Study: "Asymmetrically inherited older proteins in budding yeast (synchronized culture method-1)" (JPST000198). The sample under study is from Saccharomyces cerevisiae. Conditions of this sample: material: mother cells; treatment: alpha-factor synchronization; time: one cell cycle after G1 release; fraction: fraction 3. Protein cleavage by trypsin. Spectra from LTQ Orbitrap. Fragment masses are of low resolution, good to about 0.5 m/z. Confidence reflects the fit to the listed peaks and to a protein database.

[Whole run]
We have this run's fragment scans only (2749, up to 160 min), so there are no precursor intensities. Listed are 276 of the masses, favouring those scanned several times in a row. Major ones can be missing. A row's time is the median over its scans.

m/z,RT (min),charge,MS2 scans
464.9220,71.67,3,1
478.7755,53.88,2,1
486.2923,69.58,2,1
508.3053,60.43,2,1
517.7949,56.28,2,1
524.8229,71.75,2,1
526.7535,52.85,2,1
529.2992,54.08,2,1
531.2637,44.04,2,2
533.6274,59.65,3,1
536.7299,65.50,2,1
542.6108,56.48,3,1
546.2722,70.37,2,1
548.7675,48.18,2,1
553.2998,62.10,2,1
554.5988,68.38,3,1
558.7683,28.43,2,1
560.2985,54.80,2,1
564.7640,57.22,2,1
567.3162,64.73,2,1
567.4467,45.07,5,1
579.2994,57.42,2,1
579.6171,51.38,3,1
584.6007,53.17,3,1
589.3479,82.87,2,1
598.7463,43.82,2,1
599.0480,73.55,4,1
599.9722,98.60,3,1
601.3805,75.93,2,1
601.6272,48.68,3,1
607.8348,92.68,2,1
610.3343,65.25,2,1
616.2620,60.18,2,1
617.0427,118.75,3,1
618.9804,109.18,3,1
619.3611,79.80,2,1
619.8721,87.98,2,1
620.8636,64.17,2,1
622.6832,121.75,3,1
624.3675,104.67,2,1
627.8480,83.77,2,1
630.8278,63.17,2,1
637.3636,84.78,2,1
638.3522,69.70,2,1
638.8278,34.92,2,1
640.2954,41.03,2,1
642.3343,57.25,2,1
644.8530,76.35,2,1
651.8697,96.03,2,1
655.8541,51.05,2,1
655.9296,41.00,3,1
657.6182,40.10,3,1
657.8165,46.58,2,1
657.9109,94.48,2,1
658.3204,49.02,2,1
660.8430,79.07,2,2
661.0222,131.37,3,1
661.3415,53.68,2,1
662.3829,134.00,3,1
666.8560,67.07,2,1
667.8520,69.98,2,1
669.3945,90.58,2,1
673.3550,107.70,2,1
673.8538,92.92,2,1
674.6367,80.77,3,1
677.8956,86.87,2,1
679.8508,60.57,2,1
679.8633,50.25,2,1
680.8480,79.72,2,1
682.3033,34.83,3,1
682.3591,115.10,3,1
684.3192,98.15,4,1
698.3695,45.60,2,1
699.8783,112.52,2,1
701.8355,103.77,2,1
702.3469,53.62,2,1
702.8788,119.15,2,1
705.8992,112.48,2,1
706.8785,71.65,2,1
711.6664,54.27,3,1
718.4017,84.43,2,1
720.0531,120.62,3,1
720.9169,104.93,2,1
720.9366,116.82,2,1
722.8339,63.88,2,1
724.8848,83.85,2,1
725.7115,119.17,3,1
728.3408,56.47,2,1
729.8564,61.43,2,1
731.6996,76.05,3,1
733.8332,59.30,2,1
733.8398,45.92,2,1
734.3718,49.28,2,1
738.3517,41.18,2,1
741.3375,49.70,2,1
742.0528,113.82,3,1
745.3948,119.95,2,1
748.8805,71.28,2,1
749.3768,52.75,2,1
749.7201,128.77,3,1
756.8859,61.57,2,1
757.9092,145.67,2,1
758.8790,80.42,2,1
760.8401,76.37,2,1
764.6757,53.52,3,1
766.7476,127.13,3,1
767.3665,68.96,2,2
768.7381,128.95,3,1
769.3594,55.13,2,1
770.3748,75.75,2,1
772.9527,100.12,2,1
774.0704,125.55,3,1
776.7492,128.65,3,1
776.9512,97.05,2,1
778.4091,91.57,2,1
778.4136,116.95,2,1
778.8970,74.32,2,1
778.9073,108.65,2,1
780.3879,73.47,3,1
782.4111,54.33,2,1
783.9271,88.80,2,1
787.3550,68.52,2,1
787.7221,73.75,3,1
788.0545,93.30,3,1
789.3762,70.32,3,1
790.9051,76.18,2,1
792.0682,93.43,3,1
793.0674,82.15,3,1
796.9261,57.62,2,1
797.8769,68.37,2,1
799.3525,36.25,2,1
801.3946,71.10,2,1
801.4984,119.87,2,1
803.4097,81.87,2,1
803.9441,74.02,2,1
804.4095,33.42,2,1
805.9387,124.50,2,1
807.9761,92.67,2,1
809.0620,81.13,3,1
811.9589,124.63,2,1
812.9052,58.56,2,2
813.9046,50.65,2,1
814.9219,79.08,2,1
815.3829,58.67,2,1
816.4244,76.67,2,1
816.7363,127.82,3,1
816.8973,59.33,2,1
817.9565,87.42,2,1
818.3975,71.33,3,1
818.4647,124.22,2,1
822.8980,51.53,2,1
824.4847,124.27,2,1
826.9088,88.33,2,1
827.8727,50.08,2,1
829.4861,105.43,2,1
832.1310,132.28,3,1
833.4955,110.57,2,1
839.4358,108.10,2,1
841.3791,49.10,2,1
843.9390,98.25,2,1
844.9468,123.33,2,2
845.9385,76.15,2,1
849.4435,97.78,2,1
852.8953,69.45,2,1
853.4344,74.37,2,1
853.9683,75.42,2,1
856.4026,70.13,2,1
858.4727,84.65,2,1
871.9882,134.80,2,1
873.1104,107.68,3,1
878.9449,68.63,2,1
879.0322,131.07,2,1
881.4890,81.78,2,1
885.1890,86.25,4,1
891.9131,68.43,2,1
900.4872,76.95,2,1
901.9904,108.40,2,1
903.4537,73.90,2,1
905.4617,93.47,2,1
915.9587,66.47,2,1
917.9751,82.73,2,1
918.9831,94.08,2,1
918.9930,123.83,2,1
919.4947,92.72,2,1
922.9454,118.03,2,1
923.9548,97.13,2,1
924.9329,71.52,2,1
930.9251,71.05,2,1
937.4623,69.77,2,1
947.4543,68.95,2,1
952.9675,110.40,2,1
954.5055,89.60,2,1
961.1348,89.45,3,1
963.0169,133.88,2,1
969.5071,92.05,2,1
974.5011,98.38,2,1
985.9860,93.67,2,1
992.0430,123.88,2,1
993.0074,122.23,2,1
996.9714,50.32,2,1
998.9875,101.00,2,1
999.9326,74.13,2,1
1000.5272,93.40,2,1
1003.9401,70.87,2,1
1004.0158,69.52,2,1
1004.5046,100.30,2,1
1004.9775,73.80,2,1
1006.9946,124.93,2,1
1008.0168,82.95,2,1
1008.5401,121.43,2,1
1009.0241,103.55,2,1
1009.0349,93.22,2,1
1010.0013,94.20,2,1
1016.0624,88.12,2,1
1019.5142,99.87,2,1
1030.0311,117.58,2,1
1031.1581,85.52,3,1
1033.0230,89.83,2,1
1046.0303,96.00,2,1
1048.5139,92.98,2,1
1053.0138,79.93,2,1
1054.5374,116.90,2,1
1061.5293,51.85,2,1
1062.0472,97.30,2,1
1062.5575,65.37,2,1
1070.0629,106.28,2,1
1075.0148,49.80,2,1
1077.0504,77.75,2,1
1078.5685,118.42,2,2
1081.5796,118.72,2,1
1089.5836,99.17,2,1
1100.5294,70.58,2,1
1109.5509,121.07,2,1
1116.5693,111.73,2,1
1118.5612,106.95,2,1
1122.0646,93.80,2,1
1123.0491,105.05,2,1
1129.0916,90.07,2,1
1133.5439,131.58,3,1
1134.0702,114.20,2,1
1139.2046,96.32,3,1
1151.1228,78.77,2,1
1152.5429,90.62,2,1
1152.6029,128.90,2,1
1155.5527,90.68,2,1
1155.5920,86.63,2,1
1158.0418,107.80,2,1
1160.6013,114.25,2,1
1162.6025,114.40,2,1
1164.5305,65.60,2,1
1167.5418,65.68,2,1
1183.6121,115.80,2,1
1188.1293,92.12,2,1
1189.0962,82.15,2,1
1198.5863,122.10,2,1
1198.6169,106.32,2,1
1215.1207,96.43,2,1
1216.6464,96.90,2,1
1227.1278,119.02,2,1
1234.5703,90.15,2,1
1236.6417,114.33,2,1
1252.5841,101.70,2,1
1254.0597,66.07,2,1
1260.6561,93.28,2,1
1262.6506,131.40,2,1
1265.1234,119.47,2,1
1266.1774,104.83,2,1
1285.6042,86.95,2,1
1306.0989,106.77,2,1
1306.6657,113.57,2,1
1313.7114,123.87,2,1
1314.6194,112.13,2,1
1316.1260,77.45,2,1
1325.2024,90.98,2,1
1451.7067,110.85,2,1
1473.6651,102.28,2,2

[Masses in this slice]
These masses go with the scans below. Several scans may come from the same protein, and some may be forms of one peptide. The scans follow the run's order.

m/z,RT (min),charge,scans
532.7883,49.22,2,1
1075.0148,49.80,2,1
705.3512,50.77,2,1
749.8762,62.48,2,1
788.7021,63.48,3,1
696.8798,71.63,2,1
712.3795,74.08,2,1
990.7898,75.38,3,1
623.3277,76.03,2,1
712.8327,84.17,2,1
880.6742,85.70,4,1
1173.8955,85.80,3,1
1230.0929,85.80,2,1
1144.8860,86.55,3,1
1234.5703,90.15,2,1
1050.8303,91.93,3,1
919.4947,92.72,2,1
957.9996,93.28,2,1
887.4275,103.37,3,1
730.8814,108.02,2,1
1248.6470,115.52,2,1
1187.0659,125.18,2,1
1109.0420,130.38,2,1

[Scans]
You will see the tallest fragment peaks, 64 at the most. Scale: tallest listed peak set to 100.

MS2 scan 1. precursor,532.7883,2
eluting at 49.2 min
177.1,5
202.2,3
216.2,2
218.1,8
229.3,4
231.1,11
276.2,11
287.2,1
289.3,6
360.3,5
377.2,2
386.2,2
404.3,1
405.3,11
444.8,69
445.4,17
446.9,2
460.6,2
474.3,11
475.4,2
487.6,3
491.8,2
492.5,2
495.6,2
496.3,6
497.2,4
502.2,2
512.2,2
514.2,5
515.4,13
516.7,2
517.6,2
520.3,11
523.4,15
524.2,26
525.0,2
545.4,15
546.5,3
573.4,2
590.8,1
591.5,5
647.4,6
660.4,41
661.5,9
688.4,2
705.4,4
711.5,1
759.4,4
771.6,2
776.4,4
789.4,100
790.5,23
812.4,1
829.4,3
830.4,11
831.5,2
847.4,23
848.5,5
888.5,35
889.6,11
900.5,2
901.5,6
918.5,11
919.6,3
Peak annotations:
789.4,y(7)
660.4,b(6)
790.5,y(7) 13C
545.4,a(5)
474.3,a(4) or y(4)-H2O
918.5,b(8)
276.2,y(2) or b(2)
405.3,y(3)
661.5,b(6) 13C
901.5,b(8)-NH3
919.6,b(8) 13C
573.4,b(5)
502.2,b(4)
900.5,b(8)-H2O
Possible identities:
- KM(ox)LIASEEK (probable)

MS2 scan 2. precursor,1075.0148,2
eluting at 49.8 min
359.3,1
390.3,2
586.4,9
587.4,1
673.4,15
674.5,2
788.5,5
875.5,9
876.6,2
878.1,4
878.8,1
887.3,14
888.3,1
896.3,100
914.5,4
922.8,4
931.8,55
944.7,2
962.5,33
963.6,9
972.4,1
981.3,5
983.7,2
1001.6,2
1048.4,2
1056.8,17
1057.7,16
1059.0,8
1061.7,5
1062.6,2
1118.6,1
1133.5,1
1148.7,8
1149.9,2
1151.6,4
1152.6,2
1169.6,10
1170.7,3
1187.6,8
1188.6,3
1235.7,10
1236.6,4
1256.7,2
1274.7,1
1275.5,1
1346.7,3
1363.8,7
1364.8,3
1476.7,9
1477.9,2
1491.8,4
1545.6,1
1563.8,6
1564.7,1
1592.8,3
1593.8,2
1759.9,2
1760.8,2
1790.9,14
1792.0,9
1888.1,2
Peak annotations:
896.3,y(17)++
931.8,y(18)++
962.5,y(9)
673.4,y(6)
1790.9,y(17)
1235.7,y(12)
1169.6,b(12)-H2O
1792.0,y(17) 13C
875.5,y(8)
586.4,y(5)
1476.7,b(15)
963.6,y(9) 13C
1148.7,y(11)
1187.6,b(12)
1363.8,y(13)
1563.8,b(16)
1061.7,y(10)
788.5,y(7)
981.3,y(19)++
1236.6,y(12) 13C
1491.8,y(14)
914.5,b(9)
1346.7,y(13)-NH3
1592.8,y(15)
1364.8,y(13) 13C
1188.6,b(12) 13C
1477.9,b(15) 13C
876.6,y(8) 13C
1593.8,y(15) 13C
1759.9,b(18)
1062.6,y(10) 13C
1760.8,b(18) 13C
674.5,y(6) 13C
390.3,y(3)
1001.6,b(10)
1274.7,b(13)
587.4,y(5) 13C
1564.7,b(16) 13C
Possible identities:
- STVAPTTQQSSVSSDSPVQDK (confident)

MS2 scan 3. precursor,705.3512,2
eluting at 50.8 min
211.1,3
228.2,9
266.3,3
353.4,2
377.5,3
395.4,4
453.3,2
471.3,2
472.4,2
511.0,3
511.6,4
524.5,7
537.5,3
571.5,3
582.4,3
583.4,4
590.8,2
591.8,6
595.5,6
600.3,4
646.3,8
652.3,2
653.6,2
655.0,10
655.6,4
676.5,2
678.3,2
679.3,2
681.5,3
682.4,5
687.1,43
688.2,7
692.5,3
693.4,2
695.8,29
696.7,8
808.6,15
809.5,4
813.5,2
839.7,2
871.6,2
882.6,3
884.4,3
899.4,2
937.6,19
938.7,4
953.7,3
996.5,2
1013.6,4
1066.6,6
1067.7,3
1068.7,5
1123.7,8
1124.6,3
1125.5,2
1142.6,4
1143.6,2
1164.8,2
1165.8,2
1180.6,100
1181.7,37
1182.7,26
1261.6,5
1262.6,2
Peak annotations:
228.2,b(2)
1068.7,y(10)
511.6,y(5)
211.1,b(2)-NH3
266.3,y(2)
882.6,b(8)-NH3
953.7,y(9)
571.5,b(5)
871.6,a(8)
353.4,y(3)
Possible identities:
- NINDNNDVSASLK(+6) (likely)

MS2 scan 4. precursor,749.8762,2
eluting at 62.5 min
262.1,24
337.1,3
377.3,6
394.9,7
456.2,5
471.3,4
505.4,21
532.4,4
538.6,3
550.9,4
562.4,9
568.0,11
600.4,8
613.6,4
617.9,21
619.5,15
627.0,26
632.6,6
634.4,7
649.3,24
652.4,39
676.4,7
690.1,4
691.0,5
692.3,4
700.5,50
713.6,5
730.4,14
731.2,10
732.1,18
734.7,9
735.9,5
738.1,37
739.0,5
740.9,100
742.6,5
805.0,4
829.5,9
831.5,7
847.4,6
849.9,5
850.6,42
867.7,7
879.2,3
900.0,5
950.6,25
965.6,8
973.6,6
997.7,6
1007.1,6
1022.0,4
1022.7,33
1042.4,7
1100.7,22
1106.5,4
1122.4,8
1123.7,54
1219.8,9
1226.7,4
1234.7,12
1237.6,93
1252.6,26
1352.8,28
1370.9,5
Peak annotations:
740.9,precursor-H2O++
1237.6,b(11)
1123.7,y(10)
700.5,y(12)++
850.6,y(7)
652.4,y(5)
1022.7,y(9)
1352.8,b(12)
1252.6,y(11)
627.0,y(11)++
649.3,b(6)
262.1,y(2)
505.4,y(4)
617.9,y(11)-H2O++
619.5,b(11)++
730.4,b(7)-H2O
1234.7,y(11)-H2O
829.5,b(8)-H2O
1219.8,b(11)-H2O
965.6,y(8)
634.4,y(5)-H2O
377.3,y(3)
847.4,b(8)
1106.5,y(10)-NH3
Possible identities:
- VFETGDVVFKDDK (confident)

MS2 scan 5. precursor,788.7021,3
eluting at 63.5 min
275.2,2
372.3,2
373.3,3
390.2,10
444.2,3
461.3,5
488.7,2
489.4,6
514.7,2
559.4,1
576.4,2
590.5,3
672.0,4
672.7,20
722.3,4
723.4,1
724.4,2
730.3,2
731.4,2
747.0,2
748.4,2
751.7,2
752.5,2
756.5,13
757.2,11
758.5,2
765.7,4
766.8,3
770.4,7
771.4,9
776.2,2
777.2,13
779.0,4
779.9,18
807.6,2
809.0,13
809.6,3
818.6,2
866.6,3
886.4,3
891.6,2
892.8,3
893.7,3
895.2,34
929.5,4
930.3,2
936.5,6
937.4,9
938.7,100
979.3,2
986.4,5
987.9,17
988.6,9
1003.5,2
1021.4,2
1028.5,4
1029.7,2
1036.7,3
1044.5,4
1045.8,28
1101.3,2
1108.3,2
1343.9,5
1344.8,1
Peak annotations:
938.7,y(17)++
895.2,y(16)++
1045.8,y(19)++
672.7,y(11)++
987.9,y(18)++
809.0,y(14)++
756.5,y(13)-H2O++
390.2,b(3)
489.4,b(4)
1343.9,y(11)
461.3,a(4)
765.7,y(13)++
722.3,y(12)++
866.6,y(15)++
373.3,b(3)-NH3
1036.7,y(19)-H2O++
748.4,b(7)
275.2,b(2)
1021.4,b(10)
731.4,b(7)-NH3
1344.8,y(11) 13C
Possible identities:
- C(cam)NDVSGDSSVPVLHC(cam)NEVIEK(+6) (probable)

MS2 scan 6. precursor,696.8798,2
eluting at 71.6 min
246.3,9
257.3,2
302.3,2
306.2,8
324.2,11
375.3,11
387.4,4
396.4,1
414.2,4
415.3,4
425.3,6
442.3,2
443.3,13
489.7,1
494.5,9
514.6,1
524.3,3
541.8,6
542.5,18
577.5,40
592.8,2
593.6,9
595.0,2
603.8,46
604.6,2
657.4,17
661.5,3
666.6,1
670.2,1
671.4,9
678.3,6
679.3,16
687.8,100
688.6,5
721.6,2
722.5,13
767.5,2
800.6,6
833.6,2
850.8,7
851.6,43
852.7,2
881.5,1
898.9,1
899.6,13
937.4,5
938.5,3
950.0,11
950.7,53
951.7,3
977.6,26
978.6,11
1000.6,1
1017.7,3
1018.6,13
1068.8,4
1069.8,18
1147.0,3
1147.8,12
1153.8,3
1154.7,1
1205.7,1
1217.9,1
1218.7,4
Peak annotations: no ion series assigned
Possible identities: no confident match

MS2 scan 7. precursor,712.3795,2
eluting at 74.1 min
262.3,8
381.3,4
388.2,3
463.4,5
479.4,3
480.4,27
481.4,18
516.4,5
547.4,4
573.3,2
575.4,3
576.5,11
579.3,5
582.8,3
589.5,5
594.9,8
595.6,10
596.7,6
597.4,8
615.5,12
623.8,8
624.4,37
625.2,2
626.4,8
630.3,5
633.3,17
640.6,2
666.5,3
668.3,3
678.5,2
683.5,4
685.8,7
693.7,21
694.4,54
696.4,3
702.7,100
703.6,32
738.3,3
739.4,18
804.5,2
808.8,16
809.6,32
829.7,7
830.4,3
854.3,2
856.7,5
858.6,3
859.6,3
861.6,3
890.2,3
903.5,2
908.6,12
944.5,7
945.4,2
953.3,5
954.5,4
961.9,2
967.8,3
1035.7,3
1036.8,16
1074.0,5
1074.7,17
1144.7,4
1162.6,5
Peak annotations:
624.4,y(11)-H2O++
809.6,y(7)
480.4,y(4)
633.3,y(11)++
1036.8,y(9)
615.5,b(6)
908.6,y(8)
595.6,y(5)
597.4,b(6)-H2O
829.7,b(8)
944.5,b(9)
463.4,y(4)-NH3
516.4,b(5)
381.3,y(3)
696.4,b(7)-H2O
388.2,b(4)
945.4,b(9) 13C
Possible identities:
- ASTQQVVDDVLSR(+6) (confident)

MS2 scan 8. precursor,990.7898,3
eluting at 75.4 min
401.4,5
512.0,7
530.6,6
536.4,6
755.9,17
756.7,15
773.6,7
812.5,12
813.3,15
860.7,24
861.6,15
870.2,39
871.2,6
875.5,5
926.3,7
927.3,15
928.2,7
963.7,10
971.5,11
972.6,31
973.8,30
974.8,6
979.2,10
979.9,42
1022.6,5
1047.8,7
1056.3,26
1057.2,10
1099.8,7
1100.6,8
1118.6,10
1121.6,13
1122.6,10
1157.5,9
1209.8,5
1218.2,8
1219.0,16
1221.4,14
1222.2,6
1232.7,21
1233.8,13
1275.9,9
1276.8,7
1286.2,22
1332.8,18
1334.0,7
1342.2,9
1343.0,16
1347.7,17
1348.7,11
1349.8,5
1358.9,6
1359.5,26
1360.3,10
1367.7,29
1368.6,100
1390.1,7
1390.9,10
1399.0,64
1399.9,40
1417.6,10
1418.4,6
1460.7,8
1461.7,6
Peak annotations:
1399.0,b(24)++
870.2,b(15)++
972.6,y(8)-NH3
1367.7,y(23)++
1056.3,b(18)++
860.7,y(7)
1232.7,y(10)
755.9,b(13)++
1347.7,y(11)
927.3,b(16)++
861.6,y(7) 13C
1221.4,b(21)++
1233.8,y(10) 13C
1121.6,b(10)
812.5,b(14)++ or y(20)+++
1348.7,y(11) 13C
971.5,y(8)-H2O
1118.6,y(9)
1417.6,y(24)++
1122.6,b(10) 13C
1342.2,b(23)++
1275.9,y(21)++
1218.2,y(20)++
1100.6,y(9)-H2O
1460.7,y(12)
1099.8,b(19)++
512.0,b(9)++
773.6,y(6)
1461.7,y(12) 13C
1358.9,y(23)-H2O++
530.6,y(4)
536.4,b(5)
401.4,y(3)
875.5,b(8)
1022.6,b(9)
Possible identities:
- HVAIDTTHFVC(cam)NDLDNEESNEELIR (confident)

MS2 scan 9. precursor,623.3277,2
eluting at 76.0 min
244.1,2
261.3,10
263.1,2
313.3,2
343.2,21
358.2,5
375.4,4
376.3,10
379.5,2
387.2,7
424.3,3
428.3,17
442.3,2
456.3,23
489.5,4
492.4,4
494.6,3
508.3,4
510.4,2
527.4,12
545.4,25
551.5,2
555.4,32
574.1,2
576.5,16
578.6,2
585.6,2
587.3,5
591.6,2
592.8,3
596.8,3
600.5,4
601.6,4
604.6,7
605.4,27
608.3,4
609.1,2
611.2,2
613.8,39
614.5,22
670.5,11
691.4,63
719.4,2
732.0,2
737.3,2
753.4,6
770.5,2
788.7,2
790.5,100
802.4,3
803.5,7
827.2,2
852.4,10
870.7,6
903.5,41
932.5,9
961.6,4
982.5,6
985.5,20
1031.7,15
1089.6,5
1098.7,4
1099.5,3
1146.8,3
Peak annotations:
790.5,y(7)
691.4,y(6)
903.5,y(8)
613.8,precursor-H2O++
555.4,b(5)
545.4,y(9)++
456.3,b(4)
343.2,b(3)
985.5,b(9)
428.3,a(4)
576.5,y(5)
527.4,a(5)
670.5,b(6)
261.3,y(2)
852.4,b(8)-H2O
376.3,y(3)
870.7,b(8)
1089.6,y(9)
358.2,y(3)-H2O
1146.8,y(10)
Possible identities:
- VGWIVDSIDNK (confident)

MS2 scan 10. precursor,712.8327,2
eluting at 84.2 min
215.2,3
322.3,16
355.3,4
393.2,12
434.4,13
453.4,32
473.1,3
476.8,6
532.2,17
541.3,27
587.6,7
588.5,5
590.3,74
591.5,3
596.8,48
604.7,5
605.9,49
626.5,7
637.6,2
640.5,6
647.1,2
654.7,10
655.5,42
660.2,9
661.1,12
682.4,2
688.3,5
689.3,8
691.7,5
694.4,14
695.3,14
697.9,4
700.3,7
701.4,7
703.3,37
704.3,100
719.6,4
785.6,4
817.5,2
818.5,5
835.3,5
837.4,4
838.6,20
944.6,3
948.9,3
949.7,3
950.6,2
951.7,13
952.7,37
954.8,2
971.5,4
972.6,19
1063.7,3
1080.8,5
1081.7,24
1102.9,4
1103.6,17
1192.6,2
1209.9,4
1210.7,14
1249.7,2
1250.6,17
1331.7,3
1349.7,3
Peak annotations:
704.3,precursor-H2O++
605.9,y(9)++
655.5,y(10)++
952.7,y(7)
541.3,y(8)++
1081.7,y(8)
838.6,y(6)
1210.7,y(9)
700.3,b(6)
1063.7,y(8)-H2O
215.2,b(2)
682.4,b(6)-H2O
1192.6,y(9)-H2O
Possible identities:
- DVEENLEHMFR(+6) (probable)

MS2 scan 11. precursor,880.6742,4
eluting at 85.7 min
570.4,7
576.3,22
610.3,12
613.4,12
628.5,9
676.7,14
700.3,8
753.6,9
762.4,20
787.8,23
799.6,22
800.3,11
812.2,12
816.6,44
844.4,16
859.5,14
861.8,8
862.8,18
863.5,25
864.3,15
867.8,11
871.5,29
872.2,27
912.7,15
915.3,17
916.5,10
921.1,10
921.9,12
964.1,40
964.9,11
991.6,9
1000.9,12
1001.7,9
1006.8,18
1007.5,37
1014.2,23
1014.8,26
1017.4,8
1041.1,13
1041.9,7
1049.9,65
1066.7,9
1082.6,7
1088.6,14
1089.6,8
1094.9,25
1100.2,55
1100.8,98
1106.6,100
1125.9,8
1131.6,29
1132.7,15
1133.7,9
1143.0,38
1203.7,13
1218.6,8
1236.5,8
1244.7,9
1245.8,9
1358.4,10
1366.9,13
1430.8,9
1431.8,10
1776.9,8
Peak annotations:
1106.6,b(28)+++
1049.9,y(19)++ or y(27)+++
964.1,y(25)+++
1143.0,y(20)++
863.5,y(16)++
1014.2,y(18)++
799.6,y(15)++
576.3,y(16)+++
762.4,y(20)+++
676.7,y(18)+++
859.5,b(7)-H2O
1366.9,b(23)++
1203.7,y(11)
613.4,b(5)-H2O
921.1,y(17)++
1244.7,b(21)++
1430.8,b(24)++
700.3,y(19)+++
1776.9,b(14)-H2O
1218.6,b(10)-H2O
1236.5,b(10)
Possible identities:
- EEDKEFVNNMWAWDKPVVVNGEDKEIVDGK (confident)

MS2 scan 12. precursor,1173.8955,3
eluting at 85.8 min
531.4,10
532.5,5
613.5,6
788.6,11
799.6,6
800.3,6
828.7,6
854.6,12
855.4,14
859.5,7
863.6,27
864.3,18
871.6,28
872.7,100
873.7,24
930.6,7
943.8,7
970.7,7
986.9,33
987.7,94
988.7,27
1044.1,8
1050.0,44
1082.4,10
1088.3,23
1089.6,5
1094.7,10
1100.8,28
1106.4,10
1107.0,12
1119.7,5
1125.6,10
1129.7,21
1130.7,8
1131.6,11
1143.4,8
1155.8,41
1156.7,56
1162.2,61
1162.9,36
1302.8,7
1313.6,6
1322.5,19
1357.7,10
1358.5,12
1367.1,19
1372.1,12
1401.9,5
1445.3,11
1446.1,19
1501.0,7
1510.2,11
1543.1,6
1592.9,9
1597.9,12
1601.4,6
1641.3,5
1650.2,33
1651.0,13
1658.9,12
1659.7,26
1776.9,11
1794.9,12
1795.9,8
Same neutral mass as scan 11, in a different charge state and at about the same time. The peaks in common include that scan's b(28)+++, y(15)++ and y(16)++.
Peak annotations:
1050.0,y(19)++ or y(27)+++
1650.2,b(28)-H2O++ or b(28)-NH3++
863.6,y(16)++
1088.3,b(9)-NH3 or y(28)+++
1322.5,y(23)++
1372.1,y(24)++
854.6,y(16)-H2O++
1794.9,b(14)
1658.9,b(28)++
1597.9,y(15)
1445.3,y(25)++
1510.2,y(26)++
788.6,y(7)
531.4,y(5)
1357.7,b(23)-H2O++
1106.4,b(28)+++
1795.9,b(14) 13C
1302.8,y(12)
859.5,b(7)-H2O
799.6,y(15)++
1601.4,b(27)++
1089.6,y(10)
1401.9,y(13)
Possible identities:
- EEDKEFVNNMWAWDKPVVVNGEDKEIVDGK (confident)

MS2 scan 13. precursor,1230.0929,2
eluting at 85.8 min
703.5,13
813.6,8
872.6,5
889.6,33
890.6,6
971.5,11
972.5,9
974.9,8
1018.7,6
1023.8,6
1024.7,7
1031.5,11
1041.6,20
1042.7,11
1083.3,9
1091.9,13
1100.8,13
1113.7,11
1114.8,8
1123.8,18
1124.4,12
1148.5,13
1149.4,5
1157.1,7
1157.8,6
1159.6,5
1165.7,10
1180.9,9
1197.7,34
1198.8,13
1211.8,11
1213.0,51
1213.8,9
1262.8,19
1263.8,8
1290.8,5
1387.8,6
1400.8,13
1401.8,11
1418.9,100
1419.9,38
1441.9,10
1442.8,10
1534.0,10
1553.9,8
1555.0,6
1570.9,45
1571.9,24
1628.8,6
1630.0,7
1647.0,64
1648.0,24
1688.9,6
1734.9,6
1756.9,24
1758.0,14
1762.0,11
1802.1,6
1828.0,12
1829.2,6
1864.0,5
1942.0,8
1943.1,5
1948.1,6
Peak annotations:
1418.9,y(12)
1647.0,y(14)
1570.9,b(13)
1419.9,y(12) 13C
1197.7,b(10)
889.6,y(8)
1648.0,y(14) 13C
1756.9,b(15)
1571.9,b(13) 13C
1041.6,b(9)
1262.8,y(11)
1123.8,y(19)++
1758.0,b(15) 13C
1198.8,b(10) 13C
703.5,y(6)
1400.8,y(12)-H2O
1100.8,b(19)++
1828.0,b(16)
1762.0,y(15)
1042.7,b(9) 13C
1031.5,y(17)++
1534.0,y(13)
1442.8,b(12) 13C
1441.9,b(12)
1165.7,y(10)
1180.9,y(20)++
974.9,y(16)++
1553.9,b(13)-NH3
813.6,b(7)
1263.8,y(11) 13C
1942.0,b(17)
1024.7,b(9)-NH3
1630.0,y(14)-NH3
1829.2,b(16) 13C
1948.1,y(16)
890.6,y(8) 13C
1628.8,y(14)-H2O
1555.0,b(13)-NH3 13C
1018.7,y(9)
1943.1,b(17) 13C
Possible identities:
- VNGQLWDLDRPFEGEANEEIK (confident)

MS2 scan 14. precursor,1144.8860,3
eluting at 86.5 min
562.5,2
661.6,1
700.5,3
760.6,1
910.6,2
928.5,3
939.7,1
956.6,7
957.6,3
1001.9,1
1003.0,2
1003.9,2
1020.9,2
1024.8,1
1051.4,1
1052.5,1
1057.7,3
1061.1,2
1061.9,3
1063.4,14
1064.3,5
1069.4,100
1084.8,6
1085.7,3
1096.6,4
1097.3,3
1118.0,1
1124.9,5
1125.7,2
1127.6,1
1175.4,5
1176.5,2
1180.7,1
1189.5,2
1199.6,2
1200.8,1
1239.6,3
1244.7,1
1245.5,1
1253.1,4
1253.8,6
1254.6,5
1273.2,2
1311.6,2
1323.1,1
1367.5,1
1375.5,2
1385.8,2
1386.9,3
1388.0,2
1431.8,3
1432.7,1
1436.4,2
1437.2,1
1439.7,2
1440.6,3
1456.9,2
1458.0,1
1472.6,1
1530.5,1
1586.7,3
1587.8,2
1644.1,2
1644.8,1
Peak annotations:
956.6,y(9)
1084.8,y(10)
1175.4,b(19)++
1124.9,y(19)++
1253.1,y(21)++
1085.7,y(10) 13C
957.6,y(9) 13C
1431.8,b(12)
1386.9,b(23)++
928.5,b(8)
1644.1,b(28)++
1385.8,y(12)
1003.0,y(25)+++
1189.5,y(20)++
1199.6,y(11)
1456.9,y(13)
1458.0,y(13) 13C
1200.8,y(11) 13C
1432.7,b(12) 13C
Possible identities:
- LDPTKEEDKEFVNNMWAWDKPVVVNGEDK (confident)

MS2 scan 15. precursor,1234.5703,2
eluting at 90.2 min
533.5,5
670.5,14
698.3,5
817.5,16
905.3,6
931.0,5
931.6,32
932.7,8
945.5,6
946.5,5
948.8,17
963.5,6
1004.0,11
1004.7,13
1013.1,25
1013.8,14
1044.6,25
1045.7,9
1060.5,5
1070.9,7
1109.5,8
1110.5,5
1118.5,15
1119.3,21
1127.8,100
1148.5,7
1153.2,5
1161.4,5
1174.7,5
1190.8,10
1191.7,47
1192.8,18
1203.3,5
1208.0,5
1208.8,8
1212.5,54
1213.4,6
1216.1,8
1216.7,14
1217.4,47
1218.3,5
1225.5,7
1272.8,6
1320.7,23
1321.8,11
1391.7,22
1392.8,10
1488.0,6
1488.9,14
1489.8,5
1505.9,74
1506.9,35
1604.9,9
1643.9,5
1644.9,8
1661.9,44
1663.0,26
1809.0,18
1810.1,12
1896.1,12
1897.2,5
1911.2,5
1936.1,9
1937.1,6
Peak annotations:
1127.8,y(20)++
1505.9,y(13)
1191.7,y(10)
1661.9,y(15)
1506.9,y(13) 13C
931.6,y(8)
1663.0,y(15) 13C
1013.1,y(18)++
1044.6,y(9)
1320.7,y(11)
1391.7,y(12)
1809.0,y(16)
1192.8,y(10) 13C
948.8,y(17)++
817.5,y(7)
1488.9,y(13)-NH3
670.5,y(6)
1896.1,y(17)
1810.1,y(16) 13C
1321.8,y(11) 13C
1392.8,y(12) 13C
1604.9,y(14)
1045.7,y(9) 13C
1936.1,b(17)
932.7,y(8) 13C
1644.9,y(15)-NH3
1070.9,y(19)++
1148.5,b(11)
963.5,b(9)
1937.1,b(17) 13C
905.3,y(16)++
945.5,b(9)-H2O
1174.7,y(10)-NH3
533.5,y(5)
1489.8,y(13)-NH3 13C
1897.2,y(17) 13C
1060.5,b(10)-NH3
1643.9,y(15)-H2O
Possible identities:
- VDNDESFGVNAEFLNFHEAVSK (confident)

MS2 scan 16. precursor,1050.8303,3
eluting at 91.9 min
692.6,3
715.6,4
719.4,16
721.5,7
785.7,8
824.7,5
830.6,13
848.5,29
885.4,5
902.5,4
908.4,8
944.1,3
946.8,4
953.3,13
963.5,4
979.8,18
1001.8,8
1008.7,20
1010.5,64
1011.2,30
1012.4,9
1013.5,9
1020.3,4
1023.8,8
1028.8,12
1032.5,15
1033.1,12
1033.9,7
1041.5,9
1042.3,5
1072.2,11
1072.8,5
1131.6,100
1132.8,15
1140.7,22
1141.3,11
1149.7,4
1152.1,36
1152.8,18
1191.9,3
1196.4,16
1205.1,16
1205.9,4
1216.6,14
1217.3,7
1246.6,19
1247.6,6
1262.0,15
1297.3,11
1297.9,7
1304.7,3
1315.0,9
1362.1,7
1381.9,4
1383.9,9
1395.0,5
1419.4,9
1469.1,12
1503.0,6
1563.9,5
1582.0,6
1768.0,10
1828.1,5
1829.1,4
Peak annotations:
1131.6,y(10)
1010.5,b(17)++
1152.1,b(20)++
848.5,y(7)
1140.7,y(19)++
1008.7,b(9)
1246.6,y(11)
979.8,y(25)+++
1205.1,y(20)++
719.4,y(6)
1262.0,y(21)++
1132.8,y(10) 13C
1216.6,b(21)++
830.6,y(7)-H2O
953.3,b(16)++
1469.1,y(25)++
1072.2,y(18)++
1297.3,y(22)++
1768.0,b(15)
1315.0,b(23)++
1013.5,y(26)+++
1419.4,y(24)++
1383.9,y(12)
1023.8,y(17)++
908.4,y(23)+++
785.7,y(13)++
1362.1,y(23)++
1582.0,b(14)
1503.0,b(26)++
1247.6,y(11) 13C
1563.9,b(14)-H2O
1395.0,b(24)++
885.4,y(15)++
1381.9,b(12)
963.5,y(8)
944.1,b(16)-H2O++
692.6,y(12)++
Possible identities:
- ITVDEALEHPYLSIWHDPADEPVC(cam)SEK (confident)

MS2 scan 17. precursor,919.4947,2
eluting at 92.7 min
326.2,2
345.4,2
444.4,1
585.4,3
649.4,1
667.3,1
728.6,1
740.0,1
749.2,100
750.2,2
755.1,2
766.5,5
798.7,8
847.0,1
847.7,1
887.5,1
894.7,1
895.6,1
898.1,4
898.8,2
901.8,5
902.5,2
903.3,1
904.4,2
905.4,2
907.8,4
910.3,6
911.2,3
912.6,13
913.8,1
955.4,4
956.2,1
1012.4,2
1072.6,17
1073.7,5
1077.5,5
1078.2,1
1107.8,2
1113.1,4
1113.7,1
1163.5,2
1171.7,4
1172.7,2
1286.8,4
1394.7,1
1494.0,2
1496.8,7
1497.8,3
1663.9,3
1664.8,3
Peak annotations:
749.2,y(14)++
1072.6,y(10)
912.6,y(9)
798.7,y(15)++
1496.8,y(14)
1073.7,y(10) 13C
766.5,b(7)
1286.8,y(12)
1171.7,y(11)
1497.8,y(14) 13C
1664.8,b(16) 13C
1663.9,b(16)
1172.7,y(11) 13C
913.8,y(9) 13C
649.4,b(6)-H2O
1394.7,b(13)
Possible identities:
- ELVPLDVC(cam)PSGNIVGIR (confident)

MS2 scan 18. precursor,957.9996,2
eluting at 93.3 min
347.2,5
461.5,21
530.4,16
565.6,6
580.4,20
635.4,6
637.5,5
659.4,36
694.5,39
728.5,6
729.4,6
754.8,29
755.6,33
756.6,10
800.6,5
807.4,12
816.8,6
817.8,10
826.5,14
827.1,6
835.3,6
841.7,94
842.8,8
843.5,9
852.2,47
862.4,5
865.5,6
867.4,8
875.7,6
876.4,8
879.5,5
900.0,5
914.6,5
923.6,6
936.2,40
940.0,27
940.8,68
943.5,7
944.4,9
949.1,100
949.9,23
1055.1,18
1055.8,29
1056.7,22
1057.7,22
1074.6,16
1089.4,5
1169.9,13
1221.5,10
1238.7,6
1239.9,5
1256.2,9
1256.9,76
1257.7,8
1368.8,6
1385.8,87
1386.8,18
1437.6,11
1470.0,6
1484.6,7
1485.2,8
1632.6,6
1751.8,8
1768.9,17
Peak annotations:
949.1,precursor-H2O++
841.7,y(7)
1385.8,y(12)
1256.9,y(11)
694.5,y(6)
659.4,b(6)
1055.8,y(9)
580.4,y(5)
1386.8,y(12) 13C
1074.6,b(10)
530.4,b(5)
1169.9,y(10)
1221.5,b(11)
843.5,b(8)-NH3
944.4,b(9)-NH3
842.8,y(7) 13C
943.5,b(9)-H2O
1238.7,y(11)-H2O
1368.8,y(12)-NH3
816.8,y(14)++
728.5,b(7)-H2O
Possible identities:
- APDFVESNTIFNLNTVK(+6) (confident)

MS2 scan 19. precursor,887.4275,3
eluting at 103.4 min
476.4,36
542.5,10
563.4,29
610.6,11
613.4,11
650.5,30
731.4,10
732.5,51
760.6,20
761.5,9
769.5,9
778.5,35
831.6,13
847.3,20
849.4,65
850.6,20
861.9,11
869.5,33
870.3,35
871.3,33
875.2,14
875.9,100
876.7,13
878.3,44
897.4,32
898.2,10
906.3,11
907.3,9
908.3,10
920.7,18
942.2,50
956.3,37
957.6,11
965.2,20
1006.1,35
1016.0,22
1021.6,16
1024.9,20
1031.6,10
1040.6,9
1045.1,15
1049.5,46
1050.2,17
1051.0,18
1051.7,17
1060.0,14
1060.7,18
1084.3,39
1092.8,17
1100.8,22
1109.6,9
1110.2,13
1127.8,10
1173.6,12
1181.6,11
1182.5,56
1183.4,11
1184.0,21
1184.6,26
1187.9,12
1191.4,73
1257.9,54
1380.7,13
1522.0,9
Peak annotations: no ion series assigned
Possible identities: unassigned

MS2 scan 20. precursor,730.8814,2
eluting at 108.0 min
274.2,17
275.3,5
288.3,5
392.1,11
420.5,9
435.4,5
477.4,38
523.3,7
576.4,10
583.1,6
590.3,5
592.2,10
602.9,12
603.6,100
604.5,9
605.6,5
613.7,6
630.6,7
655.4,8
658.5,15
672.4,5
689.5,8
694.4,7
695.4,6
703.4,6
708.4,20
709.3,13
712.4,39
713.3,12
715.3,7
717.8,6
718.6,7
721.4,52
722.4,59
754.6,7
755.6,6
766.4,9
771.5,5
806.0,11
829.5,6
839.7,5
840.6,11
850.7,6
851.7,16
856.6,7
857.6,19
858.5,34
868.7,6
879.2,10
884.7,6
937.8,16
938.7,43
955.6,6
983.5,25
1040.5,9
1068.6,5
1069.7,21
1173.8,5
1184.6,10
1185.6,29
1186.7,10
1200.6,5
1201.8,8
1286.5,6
Peak annotations:
938.7,y(8)
1069.7,y(9)
851.7,y(7)
392.1,b(3)
592.2,y(10)++ or b(5)-H2O
523.3,b(4)
Possible identities:
- YDIMSELPAFIR(+6) (likely)

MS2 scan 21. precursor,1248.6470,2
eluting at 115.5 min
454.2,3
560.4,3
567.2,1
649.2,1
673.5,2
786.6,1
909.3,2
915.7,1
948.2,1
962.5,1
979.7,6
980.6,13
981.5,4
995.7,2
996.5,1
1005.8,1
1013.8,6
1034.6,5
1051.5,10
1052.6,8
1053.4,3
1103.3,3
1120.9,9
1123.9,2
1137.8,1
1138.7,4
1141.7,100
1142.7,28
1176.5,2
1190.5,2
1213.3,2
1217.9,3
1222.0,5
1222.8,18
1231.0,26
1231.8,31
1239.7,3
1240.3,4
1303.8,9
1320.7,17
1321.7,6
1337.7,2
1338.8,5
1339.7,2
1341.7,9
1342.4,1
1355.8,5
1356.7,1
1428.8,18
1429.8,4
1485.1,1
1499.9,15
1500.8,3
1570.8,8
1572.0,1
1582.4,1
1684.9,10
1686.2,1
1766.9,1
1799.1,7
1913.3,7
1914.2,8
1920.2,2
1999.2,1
Peak annotations:
1141.7,y(10)
1142.7,y(10) 13C
1428.8,y(13)
1499.9,y(14)
980.6,b(9)-NH3
1684.9,y(16)
1051.5,b(10)-NH3
1120.9,y(21)++
1341.7,y(12)
1570.8,y(15)
1052.6,b(10)-NH3 13C
1799.1,y(17)
1013.8,y(19)++
1355.8,b(13)
1338.8,b(13)-NH3
1429.8,y(13) 13C
981.5,b(9)-NH3 13C
560.4,y(5)
1239.7,precursor-H2O++
454.2,b(4)-NH3
1500.8,y(14) 13C
1339.7,b(13)-NH3 13C
673.5,y(6)
1337.7,b(13)-H2O
1356.7,b(13) 13C
1572.0,y(15) 13C
Possible identities:
- QQTILNNNAASSLPEELLNALDK (confident)

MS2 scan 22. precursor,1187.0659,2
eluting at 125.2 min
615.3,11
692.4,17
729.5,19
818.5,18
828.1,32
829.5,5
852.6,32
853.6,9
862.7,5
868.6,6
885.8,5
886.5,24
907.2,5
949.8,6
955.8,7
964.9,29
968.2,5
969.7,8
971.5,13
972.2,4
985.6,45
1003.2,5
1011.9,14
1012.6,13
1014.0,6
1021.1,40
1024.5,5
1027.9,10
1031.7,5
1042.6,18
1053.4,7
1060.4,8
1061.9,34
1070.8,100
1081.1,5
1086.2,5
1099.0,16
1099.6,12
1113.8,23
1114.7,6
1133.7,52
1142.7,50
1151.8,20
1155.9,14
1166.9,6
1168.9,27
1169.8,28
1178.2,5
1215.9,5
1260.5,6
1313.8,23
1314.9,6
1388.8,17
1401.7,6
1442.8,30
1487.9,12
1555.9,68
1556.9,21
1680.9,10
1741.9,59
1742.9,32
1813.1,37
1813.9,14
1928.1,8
Peak annotations:
1070.8,b(19)++
1555.9,b(14)
1741.9,b(15)
1142.7,b(21)++
985.6,b(9)
1813.1,b(16)
1742.9,b(15) 13C
1442.8,b(13)
964.9,b(17)++
886.5,b(8)
1313.8,b(12)
1113.8,b(10)
1556.9,b(14) 13C
818.5,y(8)
1042.6,y(10)-H2O
1388.8,y(13)
1813.9,b(16) 13C
1487.9,y(14)
1928.1,b(17)
868.6,b(8)-H2O
1314.9,b(12) 13C
1114.7,b(10) 13C
907.2,b(16)++
1178.2,precursor-H2O++
Possible identities:
- MMANHSTIVQAEELWADIVGSA (confident)

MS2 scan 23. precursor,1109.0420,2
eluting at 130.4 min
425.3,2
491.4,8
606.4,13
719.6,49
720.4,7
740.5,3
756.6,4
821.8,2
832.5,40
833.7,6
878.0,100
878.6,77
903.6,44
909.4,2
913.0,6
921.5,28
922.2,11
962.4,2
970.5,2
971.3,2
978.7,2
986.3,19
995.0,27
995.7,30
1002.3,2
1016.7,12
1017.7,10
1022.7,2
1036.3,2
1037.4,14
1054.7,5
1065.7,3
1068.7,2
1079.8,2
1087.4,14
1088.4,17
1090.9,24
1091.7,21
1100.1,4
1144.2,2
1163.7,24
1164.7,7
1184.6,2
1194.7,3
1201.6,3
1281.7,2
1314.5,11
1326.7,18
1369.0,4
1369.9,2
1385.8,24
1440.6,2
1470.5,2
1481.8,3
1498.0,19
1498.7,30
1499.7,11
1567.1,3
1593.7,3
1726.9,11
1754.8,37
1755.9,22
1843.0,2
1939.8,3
Peak annotations:
878.0,y(15)++
719.6,y(6)
903.6,y(8)
832.5,y(7)
1754.8,y(15)
1498.7,b(13)
921.5,y(16)++
995.0,y(17)++
1163.7,y(10)
1385.8,b(12)
1755.9,y(15) 13C
1498.0,y(13)
1326.7,y(11)
1037.4,b(9)-NH3
606.4,y(5)
1016.7,y(9)
1499.7,b(13) 13C
1726.9,b(15)
1314.5,b(11)
491.4,y(4)
1164.7,y(10) 13C
1100.1,precursor-H2O++
1481.8,b(13)-NH3
1593.7,b(14)-H2O
740.5,y(13)-H2O++
1201.6,b(10)
1184.6,b(10)-NH3
Possible identities:
- VEFSPC(cam)GNYFLAILDNVMK (confident)

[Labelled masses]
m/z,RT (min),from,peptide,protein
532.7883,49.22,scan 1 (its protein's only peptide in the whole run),KM(ox)LIASEEK,NUP116 (rests on one peptide)
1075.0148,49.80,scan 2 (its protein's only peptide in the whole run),STVAPTTQQSSVSSDSPVQDK,CRH1 (rests on one peptide)
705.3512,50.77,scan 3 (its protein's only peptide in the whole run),NINDNNDVSASLK(+6) (uncertain),"PRT1, if the peptide is right (rests on one peptide)"
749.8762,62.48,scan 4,VFETGDVVFKDDK,FRS1
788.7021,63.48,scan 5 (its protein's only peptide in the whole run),C(cam)NDVSGDSSVPVLHC(cam)NEVIEK(+6),UTP8 (rests on one peptide)
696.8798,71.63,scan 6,no label,-
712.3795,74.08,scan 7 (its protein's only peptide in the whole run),ASTQQVVDDVLSR(+6),LYS12 (rests on one peptide)
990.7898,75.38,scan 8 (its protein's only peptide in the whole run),HVAIDTTHFVC(cam)NDLDNEESNEELIR,CHS5 (rests on one peptide)
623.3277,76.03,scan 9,VGWIVDSIDNK,NMA111
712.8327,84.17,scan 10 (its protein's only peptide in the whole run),DVEENLEHMFR(+6),REI1 (rests on one peptide)
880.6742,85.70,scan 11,EEDKEFVNNMWAWDKPVVVNGEDKEIVDGK,TEF4
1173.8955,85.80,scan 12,EEDKEFVNNMWAWDKPVVVNGEDKEIVDGK,TEF4
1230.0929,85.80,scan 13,VNGQLWDLDRPFEGEANEEIK,THS1
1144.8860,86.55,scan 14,LDPTKEEDKEFVNNMWAWDKPVVVNGEDK,TEF4
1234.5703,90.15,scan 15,VDNDESFGVNAEFLNFHEAVSK,YMR315W
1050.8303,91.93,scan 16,ITVDEALEHPYLSIWHDPADEPVC(cam)SEK,SLT2
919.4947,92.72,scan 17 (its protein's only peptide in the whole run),ELVPLDVC(cam)PSGNIVGIR,RIA1 (rests on one peptide)
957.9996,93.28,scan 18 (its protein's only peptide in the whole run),APDFVESNTIFNLNTVK(+6),COX1 (rests on one peptide)
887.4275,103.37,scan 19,no label,-
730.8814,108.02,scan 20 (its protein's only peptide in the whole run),YDIMSELPAFIR(+6) (uncertain),"YLR225C, if the peptide is right (rests on one peptide)"
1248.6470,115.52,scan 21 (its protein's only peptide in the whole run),QQTILNNNAASSLPEELLNALDK,HRR25 (rests on one peptide)
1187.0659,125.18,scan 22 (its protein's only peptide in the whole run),MMANHSTIVQAEELWADIVGSA,TRP2 (rests on one peptide)
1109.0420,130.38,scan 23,VEFSPC(cam)GNYFLAILDNVMK,TIF34

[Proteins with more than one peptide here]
- Scans 11, 12 and 14: 2 peptides of Elongation factor 1-gamma 2 (TEF4, P36008). These scans cover residues 375-409 of its 412 residues.